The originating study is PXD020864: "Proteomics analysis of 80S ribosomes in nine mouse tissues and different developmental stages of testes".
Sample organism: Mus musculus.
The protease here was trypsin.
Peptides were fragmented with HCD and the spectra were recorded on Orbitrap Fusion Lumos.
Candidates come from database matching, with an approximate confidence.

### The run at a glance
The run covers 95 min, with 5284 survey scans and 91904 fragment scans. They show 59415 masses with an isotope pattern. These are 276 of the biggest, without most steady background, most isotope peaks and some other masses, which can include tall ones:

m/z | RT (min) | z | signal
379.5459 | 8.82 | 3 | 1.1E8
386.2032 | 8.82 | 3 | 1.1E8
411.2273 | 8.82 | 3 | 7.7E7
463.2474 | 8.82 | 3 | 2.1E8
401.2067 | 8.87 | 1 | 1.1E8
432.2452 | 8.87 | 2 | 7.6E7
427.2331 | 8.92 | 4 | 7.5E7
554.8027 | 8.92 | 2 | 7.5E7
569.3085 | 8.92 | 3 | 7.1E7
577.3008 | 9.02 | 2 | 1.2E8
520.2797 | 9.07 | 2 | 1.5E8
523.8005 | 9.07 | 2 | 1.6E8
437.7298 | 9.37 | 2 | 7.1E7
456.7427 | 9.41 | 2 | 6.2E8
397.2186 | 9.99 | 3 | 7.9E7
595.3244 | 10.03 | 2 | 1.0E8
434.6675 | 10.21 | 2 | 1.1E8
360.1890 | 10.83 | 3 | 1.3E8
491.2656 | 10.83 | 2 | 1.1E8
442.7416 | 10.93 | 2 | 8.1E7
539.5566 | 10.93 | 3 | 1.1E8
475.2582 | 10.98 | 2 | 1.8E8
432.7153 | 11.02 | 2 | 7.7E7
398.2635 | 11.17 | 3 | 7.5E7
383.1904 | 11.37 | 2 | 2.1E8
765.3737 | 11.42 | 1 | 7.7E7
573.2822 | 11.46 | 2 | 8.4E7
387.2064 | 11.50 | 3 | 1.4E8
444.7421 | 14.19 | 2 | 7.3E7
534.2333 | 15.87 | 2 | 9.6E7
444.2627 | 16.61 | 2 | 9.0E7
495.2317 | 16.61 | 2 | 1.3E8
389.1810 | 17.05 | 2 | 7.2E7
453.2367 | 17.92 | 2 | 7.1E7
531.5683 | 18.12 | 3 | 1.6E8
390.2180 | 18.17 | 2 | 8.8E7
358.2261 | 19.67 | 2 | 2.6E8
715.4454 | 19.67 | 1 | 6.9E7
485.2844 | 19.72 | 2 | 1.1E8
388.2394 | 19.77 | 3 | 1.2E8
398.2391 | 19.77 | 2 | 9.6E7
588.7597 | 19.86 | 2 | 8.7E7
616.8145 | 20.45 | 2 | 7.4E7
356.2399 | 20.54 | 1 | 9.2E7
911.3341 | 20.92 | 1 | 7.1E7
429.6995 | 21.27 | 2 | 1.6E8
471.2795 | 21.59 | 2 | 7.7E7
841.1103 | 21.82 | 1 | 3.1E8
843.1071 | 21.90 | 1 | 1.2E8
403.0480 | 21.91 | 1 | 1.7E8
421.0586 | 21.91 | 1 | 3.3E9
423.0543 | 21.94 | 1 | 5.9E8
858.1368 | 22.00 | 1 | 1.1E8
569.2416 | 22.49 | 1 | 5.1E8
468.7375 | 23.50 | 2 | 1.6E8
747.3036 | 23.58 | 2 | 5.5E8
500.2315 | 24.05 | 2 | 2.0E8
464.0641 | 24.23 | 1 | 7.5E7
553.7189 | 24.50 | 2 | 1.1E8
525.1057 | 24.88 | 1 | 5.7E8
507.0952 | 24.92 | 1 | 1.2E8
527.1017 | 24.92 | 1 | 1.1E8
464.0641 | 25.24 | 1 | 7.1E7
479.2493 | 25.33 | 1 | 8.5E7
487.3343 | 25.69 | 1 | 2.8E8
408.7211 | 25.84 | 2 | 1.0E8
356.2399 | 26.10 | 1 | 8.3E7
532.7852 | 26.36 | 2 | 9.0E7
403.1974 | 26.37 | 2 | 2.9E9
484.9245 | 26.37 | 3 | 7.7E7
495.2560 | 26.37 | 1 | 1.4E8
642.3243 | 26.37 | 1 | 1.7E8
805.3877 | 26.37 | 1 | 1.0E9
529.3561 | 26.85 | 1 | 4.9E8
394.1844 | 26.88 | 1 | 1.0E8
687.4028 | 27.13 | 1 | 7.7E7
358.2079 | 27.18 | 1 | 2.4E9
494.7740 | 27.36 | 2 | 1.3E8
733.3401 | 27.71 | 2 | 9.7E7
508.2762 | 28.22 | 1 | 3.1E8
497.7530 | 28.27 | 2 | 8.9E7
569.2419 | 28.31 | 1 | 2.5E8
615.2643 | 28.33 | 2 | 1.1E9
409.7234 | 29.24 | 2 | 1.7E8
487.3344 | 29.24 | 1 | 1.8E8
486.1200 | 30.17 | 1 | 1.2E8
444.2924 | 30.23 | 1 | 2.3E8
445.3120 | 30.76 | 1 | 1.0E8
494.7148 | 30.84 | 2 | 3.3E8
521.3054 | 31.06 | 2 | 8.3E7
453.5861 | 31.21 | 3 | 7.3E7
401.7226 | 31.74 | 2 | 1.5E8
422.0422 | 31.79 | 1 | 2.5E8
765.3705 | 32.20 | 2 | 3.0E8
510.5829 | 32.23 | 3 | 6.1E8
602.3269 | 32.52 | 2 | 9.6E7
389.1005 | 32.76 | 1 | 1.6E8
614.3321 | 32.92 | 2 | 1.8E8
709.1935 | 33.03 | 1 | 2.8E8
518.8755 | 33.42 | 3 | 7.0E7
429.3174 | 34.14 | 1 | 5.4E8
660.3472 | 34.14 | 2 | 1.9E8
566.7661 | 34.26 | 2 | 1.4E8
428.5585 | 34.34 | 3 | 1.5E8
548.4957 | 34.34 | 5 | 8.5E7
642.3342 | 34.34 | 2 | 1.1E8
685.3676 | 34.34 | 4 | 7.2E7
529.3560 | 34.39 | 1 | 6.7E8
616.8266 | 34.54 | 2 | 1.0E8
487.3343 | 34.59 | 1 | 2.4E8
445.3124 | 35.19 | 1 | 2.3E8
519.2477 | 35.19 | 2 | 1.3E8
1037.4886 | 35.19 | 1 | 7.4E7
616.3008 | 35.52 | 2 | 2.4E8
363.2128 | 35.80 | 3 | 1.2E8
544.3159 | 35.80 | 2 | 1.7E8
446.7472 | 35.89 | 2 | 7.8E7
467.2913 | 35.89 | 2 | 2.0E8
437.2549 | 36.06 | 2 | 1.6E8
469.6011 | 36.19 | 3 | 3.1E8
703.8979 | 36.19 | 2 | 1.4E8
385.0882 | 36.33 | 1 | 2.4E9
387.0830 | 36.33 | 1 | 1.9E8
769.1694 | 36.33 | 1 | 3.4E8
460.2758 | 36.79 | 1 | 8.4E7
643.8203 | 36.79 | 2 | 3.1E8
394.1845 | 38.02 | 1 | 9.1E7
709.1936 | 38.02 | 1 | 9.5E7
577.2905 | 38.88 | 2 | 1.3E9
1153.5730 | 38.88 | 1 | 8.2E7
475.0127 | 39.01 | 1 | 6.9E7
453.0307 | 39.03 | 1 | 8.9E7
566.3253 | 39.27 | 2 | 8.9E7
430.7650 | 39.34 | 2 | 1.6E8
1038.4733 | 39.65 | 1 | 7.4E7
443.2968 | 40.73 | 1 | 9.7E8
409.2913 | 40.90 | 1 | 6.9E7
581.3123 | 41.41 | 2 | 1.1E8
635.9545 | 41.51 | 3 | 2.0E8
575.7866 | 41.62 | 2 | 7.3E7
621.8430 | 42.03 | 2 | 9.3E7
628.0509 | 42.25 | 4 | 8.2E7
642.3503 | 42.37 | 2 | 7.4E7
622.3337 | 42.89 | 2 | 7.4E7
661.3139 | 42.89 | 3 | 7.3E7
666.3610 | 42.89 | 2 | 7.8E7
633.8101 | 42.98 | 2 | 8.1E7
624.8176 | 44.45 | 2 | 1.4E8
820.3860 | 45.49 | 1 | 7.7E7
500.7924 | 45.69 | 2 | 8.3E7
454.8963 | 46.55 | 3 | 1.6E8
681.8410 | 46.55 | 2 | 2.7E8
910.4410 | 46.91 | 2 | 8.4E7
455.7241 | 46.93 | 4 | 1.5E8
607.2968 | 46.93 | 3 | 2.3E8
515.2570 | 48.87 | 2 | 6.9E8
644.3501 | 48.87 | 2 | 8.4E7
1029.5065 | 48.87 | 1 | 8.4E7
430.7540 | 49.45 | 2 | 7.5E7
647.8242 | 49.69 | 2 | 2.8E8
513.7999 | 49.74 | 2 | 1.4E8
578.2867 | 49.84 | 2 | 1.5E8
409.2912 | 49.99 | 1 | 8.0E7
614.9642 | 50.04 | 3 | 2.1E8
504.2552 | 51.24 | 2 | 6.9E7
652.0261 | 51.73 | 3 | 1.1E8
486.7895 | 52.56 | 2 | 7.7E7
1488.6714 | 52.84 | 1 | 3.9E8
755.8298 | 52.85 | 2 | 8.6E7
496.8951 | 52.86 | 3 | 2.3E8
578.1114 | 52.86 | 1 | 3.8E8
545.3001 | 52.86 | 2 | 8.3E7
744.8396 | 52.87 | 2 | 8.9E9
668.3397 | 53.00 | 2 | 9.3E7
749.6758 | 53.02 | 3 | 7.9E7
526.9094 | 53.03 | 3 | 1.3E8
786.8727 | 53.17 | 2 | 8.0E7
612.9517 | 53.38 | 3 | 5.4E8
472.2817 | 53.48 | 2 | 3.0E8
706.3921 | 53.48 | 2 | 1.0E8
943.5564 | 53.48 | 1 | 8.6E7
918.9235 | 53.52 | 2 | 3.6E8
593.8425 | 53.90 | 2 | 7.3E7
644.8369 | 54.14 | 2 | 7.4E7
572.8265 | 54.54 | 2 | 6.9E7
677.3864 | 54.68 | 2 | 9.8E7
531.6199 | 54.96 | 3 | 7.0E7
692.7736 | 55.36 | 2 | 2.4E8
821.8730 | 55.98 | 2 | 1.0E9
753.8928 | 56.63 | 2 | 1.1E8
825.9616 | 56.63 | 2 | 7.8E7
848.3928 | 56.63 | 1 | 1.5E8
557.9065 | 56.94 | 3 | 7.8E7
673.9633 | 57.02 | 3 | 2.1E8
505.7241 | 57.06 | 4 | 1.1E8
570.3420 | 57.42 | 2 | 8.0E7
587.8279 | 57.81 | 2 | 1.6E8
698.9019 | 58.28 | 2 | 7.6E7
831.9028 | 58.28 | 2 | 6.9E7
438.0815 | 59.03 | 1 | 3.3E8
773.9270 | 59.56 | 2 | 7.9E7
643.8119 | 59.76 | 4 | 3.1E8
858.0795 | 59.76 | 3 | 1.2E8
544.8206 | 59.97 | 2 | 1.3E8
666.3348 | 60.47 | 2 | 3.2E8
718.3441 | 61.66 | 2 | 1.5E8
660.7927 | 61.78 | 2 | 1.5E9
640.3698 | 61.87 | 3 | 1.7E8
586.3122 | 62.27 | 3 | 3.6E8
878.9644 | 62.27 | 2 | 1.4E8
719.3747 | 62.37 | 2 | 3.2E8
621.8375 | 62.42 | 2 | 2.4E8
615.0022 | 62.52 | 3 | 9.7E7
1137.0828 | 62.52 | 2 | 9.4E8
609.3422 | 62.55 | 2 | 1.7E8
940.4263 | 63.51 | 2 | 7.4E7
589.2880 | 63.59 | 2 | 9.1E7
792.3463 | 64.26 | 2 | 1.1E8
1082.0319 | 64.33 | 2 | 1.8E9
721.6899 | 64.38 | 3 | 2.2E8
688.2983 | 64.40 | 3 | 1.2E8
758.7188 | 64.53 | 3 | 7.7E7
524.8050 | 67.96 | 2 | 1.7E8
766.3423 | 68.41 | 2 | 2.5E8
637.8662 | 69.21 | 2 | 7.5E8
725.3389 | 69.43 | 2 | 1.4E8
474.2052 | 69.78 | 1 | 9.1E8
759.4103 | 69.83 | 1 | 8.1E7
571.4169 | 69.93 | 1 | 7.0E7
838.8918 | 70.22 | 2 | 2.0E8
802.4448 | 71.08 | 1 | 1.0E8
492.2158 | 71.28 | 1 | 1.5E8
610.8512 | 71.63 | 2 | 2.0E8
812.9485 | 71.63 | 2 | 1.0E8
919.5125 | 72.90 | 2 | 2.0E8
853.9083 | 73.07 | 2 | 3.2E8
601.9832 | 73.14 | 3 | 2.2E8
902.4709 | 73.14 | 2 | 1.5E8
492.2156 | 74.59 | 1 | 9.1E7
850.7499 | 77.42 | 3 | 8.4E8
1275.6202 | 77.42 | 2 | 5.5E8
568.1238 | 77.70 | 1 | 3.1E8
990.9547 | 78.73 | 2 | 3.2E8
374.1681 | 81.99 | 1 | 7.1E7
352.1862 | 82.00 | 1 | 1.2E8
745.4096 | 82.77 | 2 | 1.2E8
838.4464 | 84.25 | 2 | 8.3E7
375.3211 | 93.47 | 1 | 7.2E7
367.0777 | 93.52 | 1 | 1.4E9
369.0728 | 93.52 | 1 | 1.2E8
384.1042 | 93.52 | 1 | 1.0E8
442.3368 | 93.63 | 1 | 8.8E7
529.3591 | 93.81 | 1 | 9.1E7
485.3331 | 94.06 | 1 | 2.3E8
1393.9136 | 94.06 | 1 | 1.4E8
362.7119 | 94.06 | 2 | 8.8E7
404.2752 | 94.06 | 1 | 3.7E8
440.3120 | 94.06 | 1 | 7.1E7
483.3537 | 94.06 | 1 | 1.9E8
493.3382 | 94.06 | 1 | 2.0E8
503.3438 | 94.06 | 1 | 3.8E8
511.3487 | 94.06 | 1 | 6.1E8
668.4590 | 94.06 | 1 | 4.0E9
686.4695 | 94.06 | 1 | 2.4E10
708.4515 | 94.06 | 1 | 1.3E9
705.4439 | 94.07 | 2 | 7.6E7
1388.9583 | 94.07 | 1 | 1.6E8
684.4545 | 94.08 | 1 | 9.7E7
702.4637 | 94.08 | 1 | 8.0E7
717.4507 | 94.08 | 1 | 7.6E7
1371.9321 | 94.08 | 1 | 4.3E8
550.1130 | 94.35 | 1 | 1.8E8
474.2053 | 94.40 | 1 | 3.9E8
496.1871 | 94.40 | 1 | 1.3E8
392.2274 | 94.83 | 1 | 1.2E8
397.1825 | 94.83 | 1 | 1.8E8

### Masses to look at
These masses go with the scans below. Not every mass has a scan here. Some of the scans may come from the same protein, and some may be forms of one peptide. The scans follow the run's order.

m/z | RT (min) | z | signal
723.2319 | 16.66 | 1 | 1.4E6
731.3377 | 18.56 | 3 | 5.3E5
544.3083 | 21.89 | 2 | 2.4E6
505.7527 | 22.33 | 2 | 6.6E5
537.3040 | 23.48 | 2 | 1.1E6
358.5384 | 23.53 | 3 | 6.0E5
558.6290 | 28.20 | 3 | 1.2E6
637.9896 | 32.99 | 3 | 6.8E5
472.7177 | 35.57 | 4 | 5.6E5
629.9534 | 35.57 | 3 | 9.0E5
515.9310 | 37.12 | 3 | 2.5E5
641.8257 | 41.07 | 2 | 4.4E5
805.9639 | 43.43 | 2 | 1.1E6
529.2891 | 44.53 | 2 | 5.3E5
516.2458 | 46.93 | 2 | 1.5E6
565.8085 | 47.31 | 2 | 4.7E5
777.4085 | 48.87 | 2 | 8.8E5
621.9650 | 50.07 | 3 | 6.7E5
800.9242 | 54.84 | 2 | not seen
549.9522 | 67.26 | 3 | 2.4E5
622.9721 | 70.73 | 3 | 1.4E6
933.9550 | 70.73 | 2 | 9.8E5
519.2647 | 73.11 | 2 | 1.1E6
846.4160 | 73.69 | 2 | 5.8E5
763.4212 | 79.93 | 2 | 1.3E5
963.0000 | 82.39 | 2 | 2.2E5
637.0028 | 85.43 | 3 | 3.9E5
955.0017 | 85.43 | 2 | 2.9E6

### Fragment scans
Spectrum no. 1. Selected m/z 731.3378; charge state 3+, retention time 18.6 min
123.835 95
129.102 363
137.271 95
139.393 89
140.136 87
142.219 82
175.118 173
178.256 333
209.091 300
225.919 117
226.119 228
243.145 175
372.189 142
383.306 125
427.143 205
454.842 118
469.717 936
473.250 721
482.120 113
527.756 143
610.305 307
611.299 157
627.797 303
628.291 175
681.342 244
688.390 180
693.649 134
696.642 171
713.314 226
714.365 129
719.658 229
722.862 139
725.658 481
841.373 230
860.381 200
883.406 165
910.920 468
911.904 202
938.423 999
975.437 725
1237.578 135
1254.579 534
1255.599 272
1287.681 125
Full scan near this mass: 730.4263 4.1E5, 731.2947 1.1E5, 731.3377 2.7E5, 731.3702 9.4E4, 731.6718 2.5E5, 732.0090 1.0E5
Ion assignments: 175.12 y1; 226.12 b2-NH3; 243.15 b2; 372.19 b3; 469.72 y8++; 473.25 y4; 527.76 b8++; 610.31 y5; 627.80 b10++; 681.34 y6; 714.37 b5; 725.66 prec-NH3+++; 841.37 y7; 860.38 b14++; 910.92 y15++; 938.42 y8; 975.44 y16++; 1254.58 b10
Candidate: NKEWRPQDAEPC(cam)AHPNSR (confidence 0.99)
From: Phosphoenolpyruvate carboxykinase, cytosolic [GTP] (Pck1, Q9Z2V4)

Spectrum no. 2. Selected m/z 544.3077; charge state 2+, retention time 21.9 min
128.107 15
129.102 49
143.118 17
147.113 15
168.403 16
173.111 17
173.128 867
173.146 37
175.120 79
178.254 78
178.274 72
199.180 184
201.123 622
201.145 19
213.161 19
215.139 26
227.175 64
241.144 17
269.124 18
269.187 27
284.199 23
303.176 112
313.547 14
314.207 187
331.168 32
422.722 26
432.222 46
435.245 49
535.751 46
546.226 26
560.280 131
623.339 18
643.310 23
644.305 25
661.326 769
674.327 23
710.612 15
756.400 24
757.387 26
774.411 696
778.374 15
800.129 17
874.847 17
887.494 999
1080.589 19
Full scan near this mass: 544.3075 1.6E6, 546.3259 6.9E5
Ion assignments: 173.13 a2; 175.12 y1; 199.18 int II-CO; 201.12 b2; 213.16 int VI; 215.14 int IT; 227.18 int II; 303.18 y2; 314.21 b3; 331.17 y5++; 432.22 y3; 435.25 y7-H2O++; 560.28 y4; 643.31 y5-H2O; 644.31 y5-NH3; 661.33 y5; 756.40 y6-H2O; 757.39 y6-NH3; 774.41 y6; 887.49 y7
Candidate: TVIITQEQR (confidence 0.99)
From: Phosphoenolpyruvate carboxykinase, cytosolic [GTP] (Pck1, Q9Z2V4)

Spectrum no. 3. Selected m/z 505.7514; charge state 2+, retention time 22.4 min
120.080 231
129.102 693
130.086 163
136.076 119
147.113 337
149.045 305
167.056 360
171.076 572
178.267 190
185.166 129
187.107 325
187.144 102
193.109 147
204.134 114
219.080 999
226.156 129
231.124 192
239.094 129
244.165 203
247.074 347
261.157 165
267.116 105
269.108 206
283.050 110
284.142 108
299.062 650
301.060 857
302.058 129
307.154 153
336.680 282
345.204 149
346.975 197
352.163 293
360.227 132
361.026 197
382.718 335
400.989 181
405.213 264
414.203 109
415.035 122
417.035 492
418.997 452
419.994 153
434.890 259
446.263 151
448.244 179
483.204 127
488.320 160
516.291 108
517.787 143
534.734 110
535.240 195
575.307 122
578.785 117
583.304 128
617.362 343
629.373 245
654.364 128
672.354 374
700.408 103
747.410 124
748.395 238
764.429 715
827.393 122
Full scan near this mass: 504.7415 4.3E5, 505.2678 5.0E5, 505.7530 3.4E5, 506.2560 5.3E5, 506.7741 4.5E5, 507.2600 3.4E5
Ion assignments: 120.08 imm. F; 129.10 y1-H2O; 130.09 y1-NH3; 147.11 y1; 219.08 a2; 247.07 b2; 261.16 y2; 360.23 y3; 382.72 y6++; 405.21 int FEK; 448.24 y7++; 488.32 y4; 617.36 y5; 747.41 y6-NH3; 764.43 y6
Candidate: DMFEKVNK (confidence 0.99)
From: DnaJ heat shock protein family (Hsp40) member C13 (Dnajc13, D4AFX7)
Probably co-isolated: DVHMPKHPELADK, charge 3, m/z 506.26; its peaks: 352.16 b3; 446.26 y4; 483.20 b4; 575.31 y5; 672.35 y6

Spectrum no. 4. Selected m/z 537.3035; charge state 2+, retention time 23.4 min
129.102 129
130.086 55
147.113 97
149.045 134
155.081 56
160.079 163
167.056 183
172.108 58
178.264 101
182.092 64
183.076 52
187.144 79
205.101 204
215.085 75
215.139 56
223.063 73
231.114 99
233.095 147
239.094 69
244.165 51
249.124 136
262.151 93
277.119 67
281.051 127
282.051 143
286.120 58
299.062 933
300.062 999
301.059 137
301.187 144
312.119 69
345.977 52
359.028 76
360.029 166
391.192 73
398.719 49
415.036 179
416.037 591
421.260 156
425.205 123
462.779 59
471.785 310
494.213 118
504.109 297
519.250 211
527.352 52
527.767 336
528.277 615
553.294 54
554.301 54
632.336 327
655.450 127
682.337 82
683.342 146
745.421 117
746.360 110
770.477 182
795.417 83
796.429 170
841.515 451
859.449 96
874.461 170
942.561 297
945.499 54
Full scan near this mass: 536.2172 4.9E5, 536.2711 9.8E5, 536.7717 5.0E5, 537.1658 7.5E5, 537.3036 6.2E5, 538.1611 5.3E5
Ion assignments: 129.10 y1-H2O; 130.09 y1-NH3; 147.11 y1; 205.10 a2; 215.09 b2-H2O; 233.10 b2; 244.17 y2; 286.12 b3-H2O; 301.19 y3; 421.26 y8++; 462.78 y9-H2O++; 471.79 y9++; 527.35 y5; 655.45 y6; 770.48 y7; 841.52 y8; 942.56 y9
Candidate: MTADKLIGPK (confidence 0.99)
From: DnaJ heat shock protein family (Hsp40) member C13 (Dnajc13, D4AFX7)

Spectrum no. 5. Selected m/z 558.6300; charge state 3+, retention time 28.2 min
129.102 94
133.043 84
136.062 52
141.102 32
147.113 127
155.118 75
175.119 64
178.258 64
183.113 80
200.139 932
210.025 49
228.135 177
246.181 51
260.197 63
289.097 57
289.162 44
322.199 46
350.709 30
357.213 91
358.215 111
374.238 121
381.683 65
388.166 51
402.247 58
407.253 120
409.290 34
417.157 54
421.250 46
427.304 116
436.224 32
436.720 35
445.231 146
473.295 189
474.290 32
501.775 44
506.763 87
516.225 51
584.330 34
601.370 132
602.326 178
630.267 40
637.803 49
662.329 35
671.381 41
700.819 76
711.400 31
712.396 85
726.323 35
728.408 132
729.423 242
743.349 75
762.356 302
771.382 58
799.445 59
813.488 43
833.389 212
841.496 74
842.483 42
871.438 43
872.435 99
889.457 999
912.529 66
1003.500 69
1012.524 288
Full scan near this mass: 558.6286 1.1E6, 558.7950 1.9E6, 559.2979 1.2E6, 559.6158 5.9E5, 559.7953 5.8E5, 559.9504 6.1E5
Ion assignments: 133.04 imm. C(cam); 175.12 y1; 289.16 y2; 381.68 y6++; 402.25 y3; 421.25 b8++; 602.33 y5; 671.38 b6; 728.41 b7; 762.36 y6; 833.39 y7; 841.50 b8; 912.53 b9; 1003.50 y9
Candidate: KRADTVGLAC(cam)EAINR (confidence 0.99)
From: DnaJ heat shock protein family (Hsp40) member C13 (Dnajc13, D4AFX7)
Probably co-isolated: NIC(cam)QQVNIK, charge 2, m/z 558.79; its peaks: 147.11 y1; 228.14 b2; 260.20 y2; 374.24 y3; 388.17 b3; 516.23 b4; 601.37 y5; 729.42 y6; 743.35 b6; 889.46 y7

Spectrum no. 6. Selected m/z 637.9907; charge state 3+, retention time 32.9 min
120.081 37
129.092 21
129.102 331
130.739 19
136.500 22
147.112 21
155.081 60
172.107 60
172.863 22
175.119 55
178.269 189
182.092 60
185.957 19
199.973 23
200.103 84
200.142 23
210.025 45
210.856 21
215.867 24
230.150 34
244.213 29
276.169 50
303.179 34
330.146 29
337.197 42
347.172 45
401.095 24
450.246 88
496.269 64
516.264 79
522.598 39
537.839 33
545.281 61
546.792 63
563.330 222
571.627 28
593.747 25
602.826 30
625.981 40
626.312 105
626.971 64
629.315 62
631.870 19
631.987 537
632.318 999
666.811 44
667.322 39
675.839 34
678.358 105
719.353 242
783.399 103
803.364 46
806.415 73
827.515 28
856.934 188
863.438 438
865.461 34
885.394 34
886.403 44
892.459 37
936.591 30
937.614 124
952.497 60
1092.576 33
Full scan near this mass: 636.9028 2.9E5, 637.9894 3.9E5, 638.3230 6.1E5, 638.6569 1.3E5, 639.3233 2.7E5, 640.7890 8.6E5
Ion assignments: 120.08 imm. F; 172.11 a2; 175.12 y1; 182.09 b2-H2O; 200.10 b2; 230.15 int TK; 276.17 int FK; 303.18 y2; 330.15 b3-NH3; 347.17 b3; 450.25 y3; 496.27 y8++; 516.26 b9-H2O++; 546.79 y9++; 563.33 y4; 571.63 y14+++; 631.99 prec-H2O+++; 632.32 prec-NH3+++; 666.81 b12-NH3++; 667.32 y11-NH3++; 675.84 y11++; 678.36 y5; 719.35 y12++; 783.40 y13++; 803.36 b7-NH3; 806.42 y6; 856.93 y14++; 863.44 y7; 892.46 y15++; 1092.58 y9
Candidate: QAFKSEETKGQDIFQR (confidence 0.99)
From: DnaJ heat shock protein family (Hsp40) member C13 (Dnajc13, D4AFX7)

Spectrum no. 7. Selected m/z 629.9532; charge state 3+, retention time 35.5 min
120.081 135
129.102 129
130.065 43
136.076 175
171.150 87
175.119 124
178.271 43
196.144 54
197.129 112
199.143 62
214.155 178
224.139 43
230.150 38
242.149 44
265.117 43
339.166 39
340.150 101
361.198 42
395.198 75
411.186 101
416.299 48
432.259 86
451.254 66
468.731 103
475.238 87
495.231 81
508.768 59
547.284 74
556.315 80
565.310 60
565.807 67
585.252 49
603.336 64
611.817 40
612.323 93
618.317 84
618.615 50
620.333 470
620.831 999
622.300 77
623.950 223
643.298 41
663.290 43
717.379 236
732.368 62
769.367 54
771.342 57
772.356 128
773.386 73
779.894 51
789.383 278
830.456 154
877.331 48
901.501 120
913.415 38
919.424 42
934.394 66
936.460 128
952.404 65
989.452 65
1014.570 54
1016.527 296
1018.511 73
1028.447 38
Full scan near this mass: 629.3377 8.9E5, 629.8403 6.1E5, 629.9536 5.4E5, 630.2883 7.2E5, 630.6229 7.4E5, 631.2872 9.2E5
Ion assignments: 120.08 imm. F; 136.08 imm. Y; 175.12 y1; 395.20 y7++; 432.26 y3; 468.73 y8++; 547.28 y4; 585.25 b5-H2O; 618.32 y5; 623.95 prec-H2O+++; 643.30 y10++; 732.37 y6; 771.34 b6-H2O; 772.36 y7-NH3; 789.38 y7; 919.42 y8-NH3; 934.39 b7-H2O; 936.46 y8; 952.40 b7
Candidate: ESEKEWYFGNADKER (confidence 0.99)
From: DnaJ heat shock protein family (Hsp40) member C13 (Dnajc13, D4AFX7)

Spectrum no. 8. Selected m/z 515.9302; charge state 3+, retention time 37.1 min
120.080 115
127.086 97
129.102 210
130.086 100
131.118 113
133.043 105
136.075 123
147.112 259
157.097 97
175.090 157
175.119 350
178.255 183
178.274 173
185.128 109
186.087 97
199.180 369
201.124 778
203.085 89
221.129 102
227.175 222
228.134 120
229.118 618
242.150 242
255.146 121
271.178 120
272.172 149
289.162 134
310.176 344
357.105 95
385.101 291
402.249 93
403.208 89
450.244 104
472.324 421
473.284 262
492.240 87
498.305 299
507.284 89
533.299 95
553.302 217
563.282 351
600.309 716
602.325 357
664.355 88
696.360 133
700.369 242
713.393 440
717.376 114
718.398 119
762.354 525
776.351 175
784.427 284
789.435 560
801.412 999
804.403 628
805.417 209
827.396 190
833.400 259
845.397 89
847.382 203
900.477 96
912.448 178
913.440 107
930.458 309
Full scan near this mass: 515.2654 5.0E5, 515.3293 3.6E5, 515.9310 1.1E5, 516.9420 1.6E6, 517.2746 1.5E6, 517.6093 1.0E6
Against scan 5, this peptide measures about 128.10 Da lighter. The peaks in common include scan 5's y1, y2, y3, y5, y6 and y7. Moved by the same mass: scan 5's b7 to 600.31 (b6 here), b8 to 713.39 (b7 here), b9 to 784.43 (b8 here).
Ion assignments: 133.04 imm. C(cam); 175.12 y1; 242.15 int GLA; 289.16 y2; 402.25 y3; 473.28 y4; 600.31 b6; 602.33 y5; 696.36 b7-NH3; 713.39 b7; 762.35 y6; 784.43 b8; 833.40 y7
Candidate: RADTVGLAC(cam)EAINR (confidence 0.99)
From: DnaJ heat shock protein family (Hsp40) member C13 (Dnajc13, D4AFX7)

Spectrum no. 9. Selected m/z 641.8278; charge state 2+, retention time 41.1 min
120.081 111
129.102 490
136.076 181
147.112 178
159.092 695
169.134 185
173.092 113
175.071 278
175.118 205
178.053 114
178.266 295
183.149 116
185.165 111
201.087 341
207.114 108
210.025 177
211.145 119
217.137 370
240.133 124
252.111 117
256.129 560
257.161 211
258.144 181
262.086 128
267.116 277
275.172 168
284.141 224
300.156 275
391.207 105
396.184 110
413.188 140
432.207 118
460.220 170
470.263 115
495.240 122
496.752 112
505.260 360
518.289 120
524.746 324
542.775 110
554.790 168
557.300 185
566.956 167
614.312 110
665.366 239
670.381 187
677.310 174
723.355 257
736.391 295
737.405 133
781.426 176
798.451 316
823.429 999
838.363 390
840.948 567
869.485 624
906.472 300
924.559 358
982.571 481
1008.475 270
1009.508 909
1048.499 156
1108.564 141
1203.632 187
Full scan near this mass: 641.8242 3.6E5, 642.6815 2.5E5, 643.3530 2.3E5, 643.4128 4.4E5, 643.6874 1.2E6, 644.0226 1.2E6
Ion assignments: 120.08 imm. F; 129.10 y1-H2O; 147.11 y1; 159.09 imm. W; 175.07 b2; 256.13 b3-H2O; 257.16 y2-H2O; 258.14 y2-NH3; 275.17 y2; 460.22 b4; 496.75 y8-NH3++; 505.26 y8++; 518.29 y4; 554.79 y9++; 665.37 y5; 736.39 y6; 823.43 y7; 1008.48 b9; 1009.51 y8; 1108.56 y9
Candidate: SSVWSAFKDQK (confidence 0.90)
From: DnaJ heat shock protein family (Hsp40) member C13 (Dnajc13, D4AFX7)
Probably co-isolated: EAVIAQISSHVK, charge 2, m/z 641.36; its peaks: 201.09 b2; 300.16 b3; 557.30 y5; 798.45 y7; 869.49 y8; 982.57 y9

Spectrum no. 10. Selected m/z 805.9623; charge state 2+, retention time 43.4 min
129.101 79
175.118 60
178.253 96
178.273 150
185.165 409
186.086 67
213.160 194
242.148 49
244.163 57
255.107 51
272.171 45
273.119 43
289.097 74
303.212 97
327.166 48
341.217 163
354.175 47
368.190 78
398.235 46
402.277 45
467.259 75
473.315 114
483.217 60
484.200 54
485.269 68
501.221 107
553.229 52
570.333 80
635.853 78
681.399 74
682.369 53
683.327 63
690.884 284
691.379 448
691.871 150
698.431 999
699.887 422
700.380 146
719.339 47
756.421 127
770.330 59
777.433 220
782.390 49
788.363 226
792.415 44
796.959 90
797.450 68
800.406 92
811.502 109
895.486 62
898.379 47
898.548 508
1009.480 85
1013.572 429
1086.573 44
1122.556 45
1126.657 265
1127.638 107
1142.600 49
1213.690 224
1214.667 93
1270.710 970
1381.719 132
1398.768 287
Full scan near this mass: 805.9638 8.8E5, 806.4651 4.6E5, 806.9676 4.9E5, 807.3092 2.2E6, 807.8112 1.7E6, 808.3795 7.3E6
Ion assignments: 129.10 y1-H2O; 185.17 a2; 186.09 int QG; 213.16 b2; 242.15 int IQ; 255.11 int QGS-H2O; 273.12 int QGS; 303.21 y2; 341.22 b3; 398.24 b4; 402.28 y3; 467.26 b5-H2O; 473.32 y4; 485.27 b5; 635.85 y12++; 681.40 y6-NH3; 690.88 y13-H2O++; 691.38 y13-NH3++; 698.43 y6; 699.89 y13++; 756.42 y14++; 782.39 b8-H2O; 796.96 prec-H2O++; 797.45 prec-NH3++; 800.41 b8; 811.50 y7; 895.49 b9-H2O; 898.55 y8; 1013.57 y9; 1126.66 y10; 1213.69 y11; 1270.71 y12; 1381.72 y13-NH3; 1398.77 y13
Candidate: VIQGSLDSLPQAVRK (confidence 0.99)
From: Phosphoenolpyruvate carboxykinase, cytosolic [GTP] (Pck1, Q9Z2V4)

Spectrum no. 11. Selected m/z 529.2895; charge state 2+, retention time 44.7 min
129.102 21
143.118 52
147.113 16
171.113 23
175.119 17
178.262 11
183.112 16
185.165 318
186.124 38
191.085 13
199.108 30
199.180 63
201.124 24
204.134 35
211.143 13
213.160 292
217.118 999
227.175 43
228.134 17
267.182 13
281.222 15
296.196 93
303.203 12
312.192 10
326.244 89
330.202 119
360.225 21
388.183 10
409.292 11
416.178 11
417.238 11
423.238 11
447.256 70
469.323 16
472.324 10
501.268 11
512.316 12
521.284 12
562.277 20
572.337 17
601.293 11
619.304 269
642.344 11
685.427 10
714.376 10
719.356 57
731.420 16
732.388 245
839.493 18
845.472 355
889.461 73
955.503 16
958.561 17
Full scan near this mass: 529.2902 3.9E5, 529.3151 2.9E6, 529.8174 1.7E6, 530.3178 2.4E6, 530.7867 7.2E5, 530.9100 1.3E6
Ion assignments: 129.10 y1-H2O; 147.11 y1; 191.09 a2; 201.12 y2-NH3; 572.34 y6; 685.43 y7; 839.49 y9
Candidate: SMGPLGSPLAK (confidence 0.65); or MSRSRHVGK (confidence 0.15); or something else (confidence 0.20)
From: Phosphoenolpyruvate carboxykinase, cytosolic [GTP] (Pck1, Q9Z2V4), if the peptide is right

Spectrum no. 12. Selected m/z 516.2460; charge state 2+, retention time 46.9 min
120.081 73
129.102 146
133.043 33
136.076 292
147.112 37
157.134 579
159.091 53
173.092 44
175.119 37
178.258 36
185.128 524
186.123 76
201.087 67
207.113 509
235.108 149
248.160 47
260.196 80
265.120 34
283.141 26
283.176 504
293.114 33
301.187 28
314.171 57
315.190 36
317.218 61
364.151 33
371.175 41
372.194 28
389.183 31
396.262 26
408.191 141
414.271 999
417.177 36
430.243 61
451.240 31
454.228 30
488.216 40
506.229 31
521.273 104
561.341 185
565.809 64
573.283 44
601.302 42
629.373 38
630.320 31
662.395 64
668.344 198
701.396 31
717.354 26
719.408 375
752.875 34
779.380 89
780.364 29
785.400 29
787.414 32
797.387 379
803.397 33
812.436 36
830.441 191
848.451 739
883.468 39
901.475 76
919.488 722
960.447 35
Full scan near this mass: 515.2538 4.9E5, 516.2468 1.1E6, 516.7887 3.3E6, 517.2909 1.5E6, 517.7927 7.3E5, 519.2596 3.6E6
Ion assignments: 120.08 imm. F; 129.10 y1-H2O; 133.04 imm. C(cam); 136.08 imm. Y; 147.11 y1; 207.11 a2; 235.11 b2; 248.16 y2; 364.15 b3; 408.19 y3; 521.27 y4; 668.34 y5; 779.38 y6-H2O; 780.36 y6-NH3; 797.39 y6; 960.45 y7
Candidate: AYEFLC(cam)TK (confidence 0.99)
From: DnaJ heat shock protein family (Hsp40) member C13 (Dnajc13, D4AFX7)

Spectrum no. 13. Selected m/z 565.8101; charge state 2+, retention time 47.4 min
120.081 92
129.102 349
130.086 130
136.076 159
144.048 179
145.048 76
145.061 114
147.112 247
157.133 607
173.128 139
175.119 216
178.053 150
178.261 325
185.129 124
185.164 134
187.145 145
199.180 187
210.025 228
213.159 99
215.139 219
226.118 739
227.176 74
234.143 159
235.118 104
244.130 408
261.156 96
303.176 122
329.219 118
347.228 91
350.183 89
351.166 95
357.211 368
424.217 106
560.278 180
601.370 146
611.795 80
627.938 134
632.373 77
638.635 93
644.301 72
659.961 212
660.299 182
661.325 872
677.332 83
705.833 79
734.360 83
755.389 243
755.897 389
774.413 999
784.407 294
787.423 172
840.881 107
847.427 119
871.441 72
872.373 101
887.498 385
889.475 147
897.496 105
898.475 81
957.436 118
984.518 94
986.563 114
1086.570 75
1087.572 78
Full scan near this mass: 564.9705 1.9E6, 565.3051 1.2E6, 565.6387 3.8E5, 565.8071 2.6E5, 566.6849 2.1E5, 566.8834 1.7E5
Relative to scan 2, this peptide measures about 43.00 Da heavier. Recurring here: that scan's y1, y2, y4, y5, y6 and y7. Moved by the same mass: that scan's b2 to 244.13, b3 to 357.21.
Ion assignments: 145.06 b1; 175.12 y1; 226.12 b2-H2O; 244.13 b2; 303.18 y2; 329.22 a3; 357.21 b3; 560.28 y4; 644.30 y5-NH3; 661.33 y5; 774.41 y6; 887.50 y7; 986.56 y8
Candidate: (carb)-TVIITQEQR (confidence 0.90)
From: Phosphoenolpyruvate carboxykinase, cytosolic [GTP] (Pck1, Q9Z2V4)

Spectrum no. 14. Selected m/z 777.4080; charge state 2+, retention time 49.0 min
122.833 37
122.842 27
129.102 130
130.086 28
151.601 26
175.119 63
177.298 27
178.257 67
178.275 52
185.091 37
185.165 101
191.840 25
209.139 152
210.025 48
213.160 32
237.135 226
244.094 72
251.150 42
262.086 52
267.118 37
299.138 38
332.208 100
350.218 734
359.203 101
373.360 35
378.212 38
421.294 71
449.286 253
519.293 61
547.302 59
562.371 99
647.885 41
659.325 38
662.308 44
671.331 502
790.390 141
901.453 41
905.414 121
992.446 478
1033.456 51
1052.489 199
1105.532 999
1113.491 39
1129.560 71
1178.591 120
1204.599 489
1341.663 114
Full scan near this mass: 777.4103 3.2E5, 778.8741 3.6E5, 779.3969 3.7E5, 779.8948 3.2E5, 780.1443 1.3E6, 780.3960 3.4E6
Ion assignments: 175.12 y1; 185.17 a2; 209.14 int HV-CO; 213.16 b2; 237.14 int HV; 244.09 int NE; 251.15 int IH; 332.21 b3-H2O; 350.22 b3; 421.29 a4; 449.29 b4; 547.30 y4; 562.37 b5; 671.33 y11++; 790.39 y6; 905.41 y7; 992.45 y8; 1105.53 y9; 1204.60 y10; 1341.66 y11
Candidate: VIHVLSDNELC(cam)VR (confidence 0.99)
From: DnaJ heat shock protein family (Hsp40) member C13 (Dnajc13, D4AFX7)

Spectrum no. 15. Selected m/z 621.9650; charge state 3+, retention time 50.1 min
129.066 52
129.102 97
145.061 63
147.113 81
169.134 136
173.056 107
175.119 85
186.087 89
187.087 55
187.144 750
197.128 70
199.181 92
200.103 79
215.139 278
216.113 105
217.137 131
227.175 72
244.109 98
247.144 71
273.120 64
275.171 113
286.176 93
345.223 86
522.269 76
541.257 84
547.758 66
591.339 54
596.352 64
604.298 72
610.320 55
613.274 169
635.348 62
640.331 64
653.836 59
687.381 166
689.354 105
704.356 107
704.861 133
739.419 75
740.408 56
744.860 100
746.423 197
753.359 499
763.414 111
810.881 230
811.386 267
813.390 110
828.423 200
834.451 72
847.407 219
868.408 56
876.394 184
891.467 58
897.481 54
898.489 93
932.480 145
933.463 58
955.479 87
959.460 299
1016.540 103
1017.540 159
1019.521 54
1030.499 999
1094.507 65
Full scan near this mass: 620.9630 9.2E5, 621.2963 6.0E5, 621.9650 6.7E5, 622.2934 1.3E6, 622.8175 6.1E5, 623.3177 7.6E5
Ion assignments: 129.10 y1-H2O; 147.11 y1; 216.11 a2; 244.11 b2; 547.76 y9++; 604.30 y10++; 689.35 y12++; 744.86 y13-NH3++; 746.42 y6; 753.36 b7-NH3; 810.88 y14++; 811.39 y14++ 13C; 1094.51 y9
Candidate: GWDQGLLGMC(cam)EGEKRK (confidence 0.90)
From: Peptidyl-prolyl cis-trans isomerase FKBP2 (Fkbp2, P45878)

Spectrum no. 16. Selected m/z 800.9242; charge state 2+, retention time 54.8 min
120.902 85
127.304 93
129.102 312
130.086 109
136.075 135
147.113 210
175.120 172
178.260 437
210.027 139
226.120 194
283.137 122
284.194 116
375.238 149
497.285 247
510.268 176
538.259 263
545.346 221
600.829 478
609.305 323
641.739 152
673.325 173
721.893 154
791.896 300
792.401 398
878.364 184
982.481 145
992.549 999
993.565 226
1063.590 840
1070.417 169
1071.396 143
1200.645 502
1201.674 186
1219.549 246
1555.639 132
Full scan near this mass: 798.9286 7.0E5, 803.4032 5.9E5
Ion assignments: 136.08 imm. Y; 175.12 y1; 375.24 y3; 510.27 a5; 538.26 b5; 545.35 y5; 600.83 y11++; 609.31 b6; 721.89 y13++; 792.40 prec-NH3++; 992.55 y9; 1063.59 y10; 1200.65 y11
Candidate: SAIEHAGNYIGISLR (confidence 0.99)
From: DnaJ heat shock protein family (Hsp40) member C13 (Dnajc13, D4AFX7)

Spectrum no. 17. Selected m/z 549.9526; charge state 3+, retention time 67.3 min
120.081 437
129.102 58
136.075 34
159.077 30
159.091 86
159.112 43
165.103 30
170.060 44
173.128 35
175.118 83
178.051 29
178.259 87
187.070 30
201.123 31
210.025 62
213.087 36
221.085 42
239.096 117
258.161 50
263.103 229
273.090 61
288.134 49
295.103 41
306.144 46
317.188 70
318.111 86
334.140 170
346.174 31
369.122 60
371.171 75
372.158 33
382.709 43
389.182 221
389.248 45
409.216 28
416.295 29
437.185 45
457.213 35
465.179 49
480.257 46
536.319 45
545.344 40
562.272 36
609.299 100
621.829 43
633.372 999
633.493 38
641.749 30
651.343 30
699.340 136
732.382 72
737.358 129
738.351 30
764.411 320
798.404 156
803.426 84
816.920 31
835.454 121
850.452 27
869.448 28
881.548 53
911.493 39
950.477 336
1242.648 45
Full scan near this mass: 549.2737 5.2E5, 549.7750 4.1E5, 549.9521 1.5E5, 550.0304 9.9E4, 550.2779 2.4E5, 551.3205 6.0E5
Ion assignments: 120.08 imm. F; 175.12 y1; 258.16 a2; 288.13 int AFS-H2O; 306.14 int AFS; 409.22 y3; 457.21 b4; 480.26 y4; 609.30 y5; 699.34 b6; 737.36 y6; 798.40 b7; 850.45 y7; 911.49 b8
Candidate: RENGLEVLQEAFSR (confidence 0.99)
From: DnaJ heat shock protein family (Hsp40) member C13 (Dnajc13, D4AFX7)
Probably co-isolated: FDAMPFTLR, charge 2, m/z 549.27; its peaks: 263.10 b2; 334.14 b3; 389.25 y3; 465.18 b4; 536.32 y4; 633.37 y5; 764.41 y6; 950.48 y8

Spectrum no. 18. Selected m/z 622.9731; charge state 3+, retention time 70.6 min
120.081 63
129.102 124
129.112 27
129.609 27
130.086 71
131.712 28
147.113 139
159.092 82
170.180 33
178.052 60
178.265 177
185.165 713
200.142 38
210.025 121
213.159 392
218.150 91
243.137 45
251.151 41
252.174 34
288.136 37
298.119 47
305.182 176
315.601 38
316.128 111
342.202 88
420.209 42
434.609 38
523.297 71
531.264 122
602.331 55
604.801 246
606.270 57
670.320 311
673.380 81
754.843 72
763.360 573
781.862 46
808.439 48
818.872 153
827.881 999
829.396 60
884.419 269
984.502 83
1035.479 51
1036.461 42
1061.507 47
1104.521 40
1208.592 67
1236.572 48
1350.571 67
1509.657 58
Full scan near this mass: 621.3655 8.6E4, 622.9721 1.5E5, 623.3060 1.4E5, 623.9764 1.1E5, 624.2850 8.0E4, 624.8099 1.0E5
Ion assignments: 120.08 imm. F; 129.10 y1-H2O; 129.11 imm. R; 130.09 y1-NH3; 147.11 y1; 159.09 imm. W; 185.17 a2; 213.16 b2; 218.15 y2; 288.14 int EW-CO; 298.12 int EW-H2O; 305.18 y3; 316.13 int EW; 342.20 b3; 420.21 y4; 531.26 y10++; 604.80 y11++; 606.27 y6; 670.32 y12++; 754.84 y13-NH3++; 763.36 y13++; 781.86 b13++; 818.87 y14-H2O++; 827.88 y14++; 884.42 y15++; 1208.59 y11
Candidate: VLEWMFGRIEGEDSAK (confidence 0.99)
From: Phosphoenolpyruvate carboxykinase, cytosolic [GTP] (Pck1, Q9Z2V4)

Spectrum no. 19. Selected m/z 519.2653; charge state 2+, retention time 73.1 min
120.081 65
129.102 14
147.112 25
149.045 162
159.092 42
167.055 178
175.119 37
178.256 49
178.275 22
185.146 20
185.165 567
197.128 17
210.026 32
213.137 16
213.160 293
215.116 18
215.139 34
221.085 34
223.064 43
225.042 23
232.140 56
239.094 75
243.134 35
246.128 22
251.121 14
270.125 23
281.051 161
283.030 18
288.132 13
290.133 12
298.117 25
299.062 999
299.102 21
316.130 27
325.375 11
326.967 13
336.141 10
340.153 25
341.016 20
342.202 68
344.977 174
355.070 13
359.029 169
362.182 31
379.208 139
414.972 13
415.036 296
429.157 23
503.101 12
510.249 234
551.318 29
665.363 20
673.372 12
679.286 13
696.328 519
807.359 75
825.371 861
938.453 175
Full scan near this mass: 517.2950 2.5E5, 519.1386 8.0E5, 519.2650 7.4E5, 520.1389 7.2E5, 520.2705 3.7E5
Relative to scan 18, this peptide measures about 829.38 Da lighter. Shared peaks include scan 18's b2 and b3. Shifted by that mass: that scan's y11 to 379.21 (y3 here).
Ion assignments: 120.08 imm. F; 159.09 imm. W; 175.12 y1; 185.17 a2; 213.16 b2; 215.12 y2-NH3; 215.14 int LE-CO; 232.14 y2; 243.13 int LE; 288.13 int EW-CO; 298.12 int EW-H2O; 316.13 int EW; 340.15 y5-NH3++; 342.20 b3; 362.18 y3-NH3; 379.21 y3; 510.25 y4; 696.33 y5; 807.36 y6-H2O; 825.37 y6; 938.45 y7
Candidate: VLEWMFGR (confidence 0.99)
From: Phosphoenolpyruvate carboxykinase, cytosolic [GTP] (Pck1, Q9Z2V4)

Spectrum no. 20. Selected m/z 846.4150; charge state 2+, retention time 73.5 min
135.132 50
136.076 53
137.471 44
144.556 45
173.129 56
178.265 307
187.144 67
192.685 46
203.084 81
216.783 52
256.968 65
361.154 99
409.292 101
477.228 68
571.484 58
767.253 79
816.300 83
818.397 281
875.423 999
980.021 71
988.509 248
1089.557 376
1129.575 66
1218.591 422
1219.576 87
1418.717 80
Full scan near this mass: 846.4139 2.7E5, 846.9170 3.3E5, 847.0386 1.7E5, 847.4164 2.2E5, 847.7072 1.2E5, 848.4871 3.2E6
Ion assignments: 203.08 b2; 361.15 b4; 477.23 y4; 818.40 y7; 875.42 y8; 988.51 y9; 1089.56 y10; 1218.59 y11; 1418.72 y13
Candidate: AMASLETIGPLMNGMR (confidence 0.99)
From: DnaJ heat shock protein family (Hsp40) member C13 (Dnajc13, D4AFX7)

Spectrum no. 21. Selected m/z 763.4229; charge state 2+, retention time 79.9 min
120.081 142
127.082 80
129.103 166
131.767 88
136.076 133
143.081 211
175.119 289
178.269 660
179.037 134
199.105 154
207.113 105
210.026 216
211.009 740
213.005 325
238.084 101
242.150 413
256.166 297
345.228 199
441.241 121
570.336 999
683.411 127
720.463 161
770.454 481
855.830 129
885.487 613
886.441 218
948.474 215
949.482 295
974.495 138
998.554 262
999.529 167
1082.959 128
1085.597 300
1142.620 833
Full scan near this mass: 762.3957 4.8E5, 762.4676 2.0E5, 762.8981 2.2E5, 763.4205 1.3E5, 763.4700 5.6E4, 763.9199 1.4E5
Ion assignments: 143.08 b1; 175.12 y1; 242.15 int IQ; 256.17 b2; 345.23 y3; 441.24 b4; 570.34 y5; 683.41 y6; 770.45 y7; 885.49 y8; 998.55 y9; 1085.60 y10; 1142.62 y11
Candidate: (carb)-VIQGSLDSLPQAVR (confidence 0.85); or something else (confidence 0.15)
From: Phosphoenolpyruvate carboxykinase, cytosolic [GTP] (Pck1, Q9Z2V4)

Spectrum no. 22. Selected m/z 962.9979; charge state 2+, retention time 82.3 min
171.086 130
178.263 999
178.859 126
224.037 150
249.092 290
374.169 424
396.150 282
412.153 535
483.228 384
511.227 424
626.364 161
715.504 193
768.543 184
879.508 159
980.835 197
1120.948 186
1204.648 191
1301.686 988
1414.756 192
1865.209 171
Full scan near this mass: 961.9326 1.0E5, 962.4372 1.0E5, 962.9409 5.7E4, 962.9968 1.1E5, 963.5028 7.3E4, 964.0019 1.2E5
Ion assignments: 249.09 b2; 412.15 b3; 483.23 a4; 511.23 b4; 1204.65 y12; 1301.69 y13; 1414.76 y14
Candidate: TM(ox)YVIPFSMGPLGSPLAK (confidence 0.90)
From: Phosphoenolpyruvate carboxykinase, cytosolic [GTP] (Pck1, Q9Z2V4)

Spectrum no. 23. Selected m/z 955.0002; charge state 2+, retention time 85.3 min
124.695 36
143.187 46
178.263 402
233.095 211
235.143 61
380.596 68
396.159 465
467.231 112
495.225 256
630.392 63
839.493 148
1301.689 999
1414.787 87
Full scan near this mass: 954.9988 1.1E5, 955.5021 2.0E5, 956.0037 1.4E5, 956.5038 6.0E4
Against scan 22, this peptide measures about 16.00 Da lighter. Recurring here: that scan's y13 and y14. Moved by the same mass: that scan's b2 to 233.10, b3 to 396.16, b4 to 495.23.
Ion assignments: 233.10 b2; 396.16 b3; 467.23 a4; 495.23 b4; 839.49 y9; 1301.69 y13; 1414.79 y14
Candidate: TMYVIPFSMGPLGSPLAK (confidence 0.90)
From: Phosphoenolpyruvate carboxykinase, cytosolic [GTP] (Pck1, Q9Z2V4)

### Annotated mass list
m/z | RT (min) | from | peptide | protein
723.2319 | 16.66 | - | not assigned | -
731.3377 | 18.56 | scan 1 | NKEWRPQDAEPC(cam)AHPNSR | Pck1
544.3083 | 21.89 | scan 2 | TVIITQEQR | Pck1
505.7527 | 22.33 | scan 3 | DMFEKVNK | Dnajc13
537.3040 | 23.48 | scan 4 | MTADKLIGPK | Dnajc13
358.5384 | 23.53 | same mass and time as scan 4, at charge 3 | MTADKLIGPK | Dnajc13
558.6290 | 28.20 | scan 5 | KRADTVGLAC(cam)EAINR | Dnajc13
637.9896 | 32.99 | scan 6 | QAFKSEETKGQDIFQR | Dnajc13
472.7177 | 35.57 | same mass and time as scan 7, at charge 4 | ESEKEWYFGNADKER | Dnajc13
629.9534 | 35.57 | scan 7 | ESEKEWYFGNADKER | Dnajc13
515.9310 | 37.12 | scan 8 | RADTVGLAC(cam)EAINR | Dnajc13
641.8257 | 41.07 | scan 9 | SSVWSAFKDQK | Dnajc13
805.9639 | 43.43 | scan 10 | VIQGSLDSLPQAVRK | Pck1
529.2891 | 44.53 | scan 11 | SMGPLGSPLAK (uncertain) | Pck1, if the peptide is right
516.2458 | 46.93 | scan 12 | AYEFLC(cam)TK | Dnajc13
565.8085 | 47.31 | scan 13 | (carb)-TVIITQEQR | Pck1
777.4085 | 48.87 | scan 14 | VIHVLSDNELC(cam)VR | Dnajc13
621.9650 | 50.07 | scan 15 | GWDQGLLGMC(cam)EGEKRK | Fkbp2
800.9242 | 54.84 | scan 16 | SAIEHAGNYIGISLR | Dnajc13
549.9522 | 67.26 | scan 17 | RENGLEVLQEAFSR | Dnajc13
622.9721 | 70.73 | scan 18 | VLEWMFGRIEGEDSAK | Pck1
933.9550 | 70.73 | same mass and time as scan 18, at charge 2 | VLEWMFGRIEGEDSAK | Pck1
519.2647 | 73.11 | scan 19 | VLEWMFGR | Pck1
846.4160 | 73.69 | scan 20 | AMASLETIGPLMNGMR | Dnajc13
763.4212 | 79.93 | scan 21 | (carb)-VIQGSLDSLPQAVR | Pck1
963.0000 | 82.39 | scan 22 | TM(ox)YVIPFSMGPLGSPLAK | Pck1
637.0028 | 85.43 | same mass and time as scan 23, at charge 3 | TMYVIPFSMGPLGSPLAK | Pck1
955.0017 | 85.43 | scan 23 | TMYVIPFSMGPLGSPLAK | Pck1

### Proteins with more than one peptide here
- Scans 1, 2, 10, 13, 18, 19, 21, 22 and 23: 7 peptides of Phosphoenolpyruvate carboxykinase, cytosolic [GTP] (Pck1, Q9Z2V4). These scans cover residues 15-29, 92-100, 138-155, 388-405 and 536-551 of its 622 residues. Scan 11 may belong here too.
- Scans 3, 4, 5, 6, 7, 8, 9, 12, 14, 16, 17 and 20: 12 peptides of DnaJ heat shock protein family (Hsp40) member C13 (Dnajc13, D4AFX7). These scans cover residues 193-207, 976-990, 1155-1170, 1346-1361, 1447-1460, 1887-1896, 2077-2120 and 2188-2198 of its 2248 residues.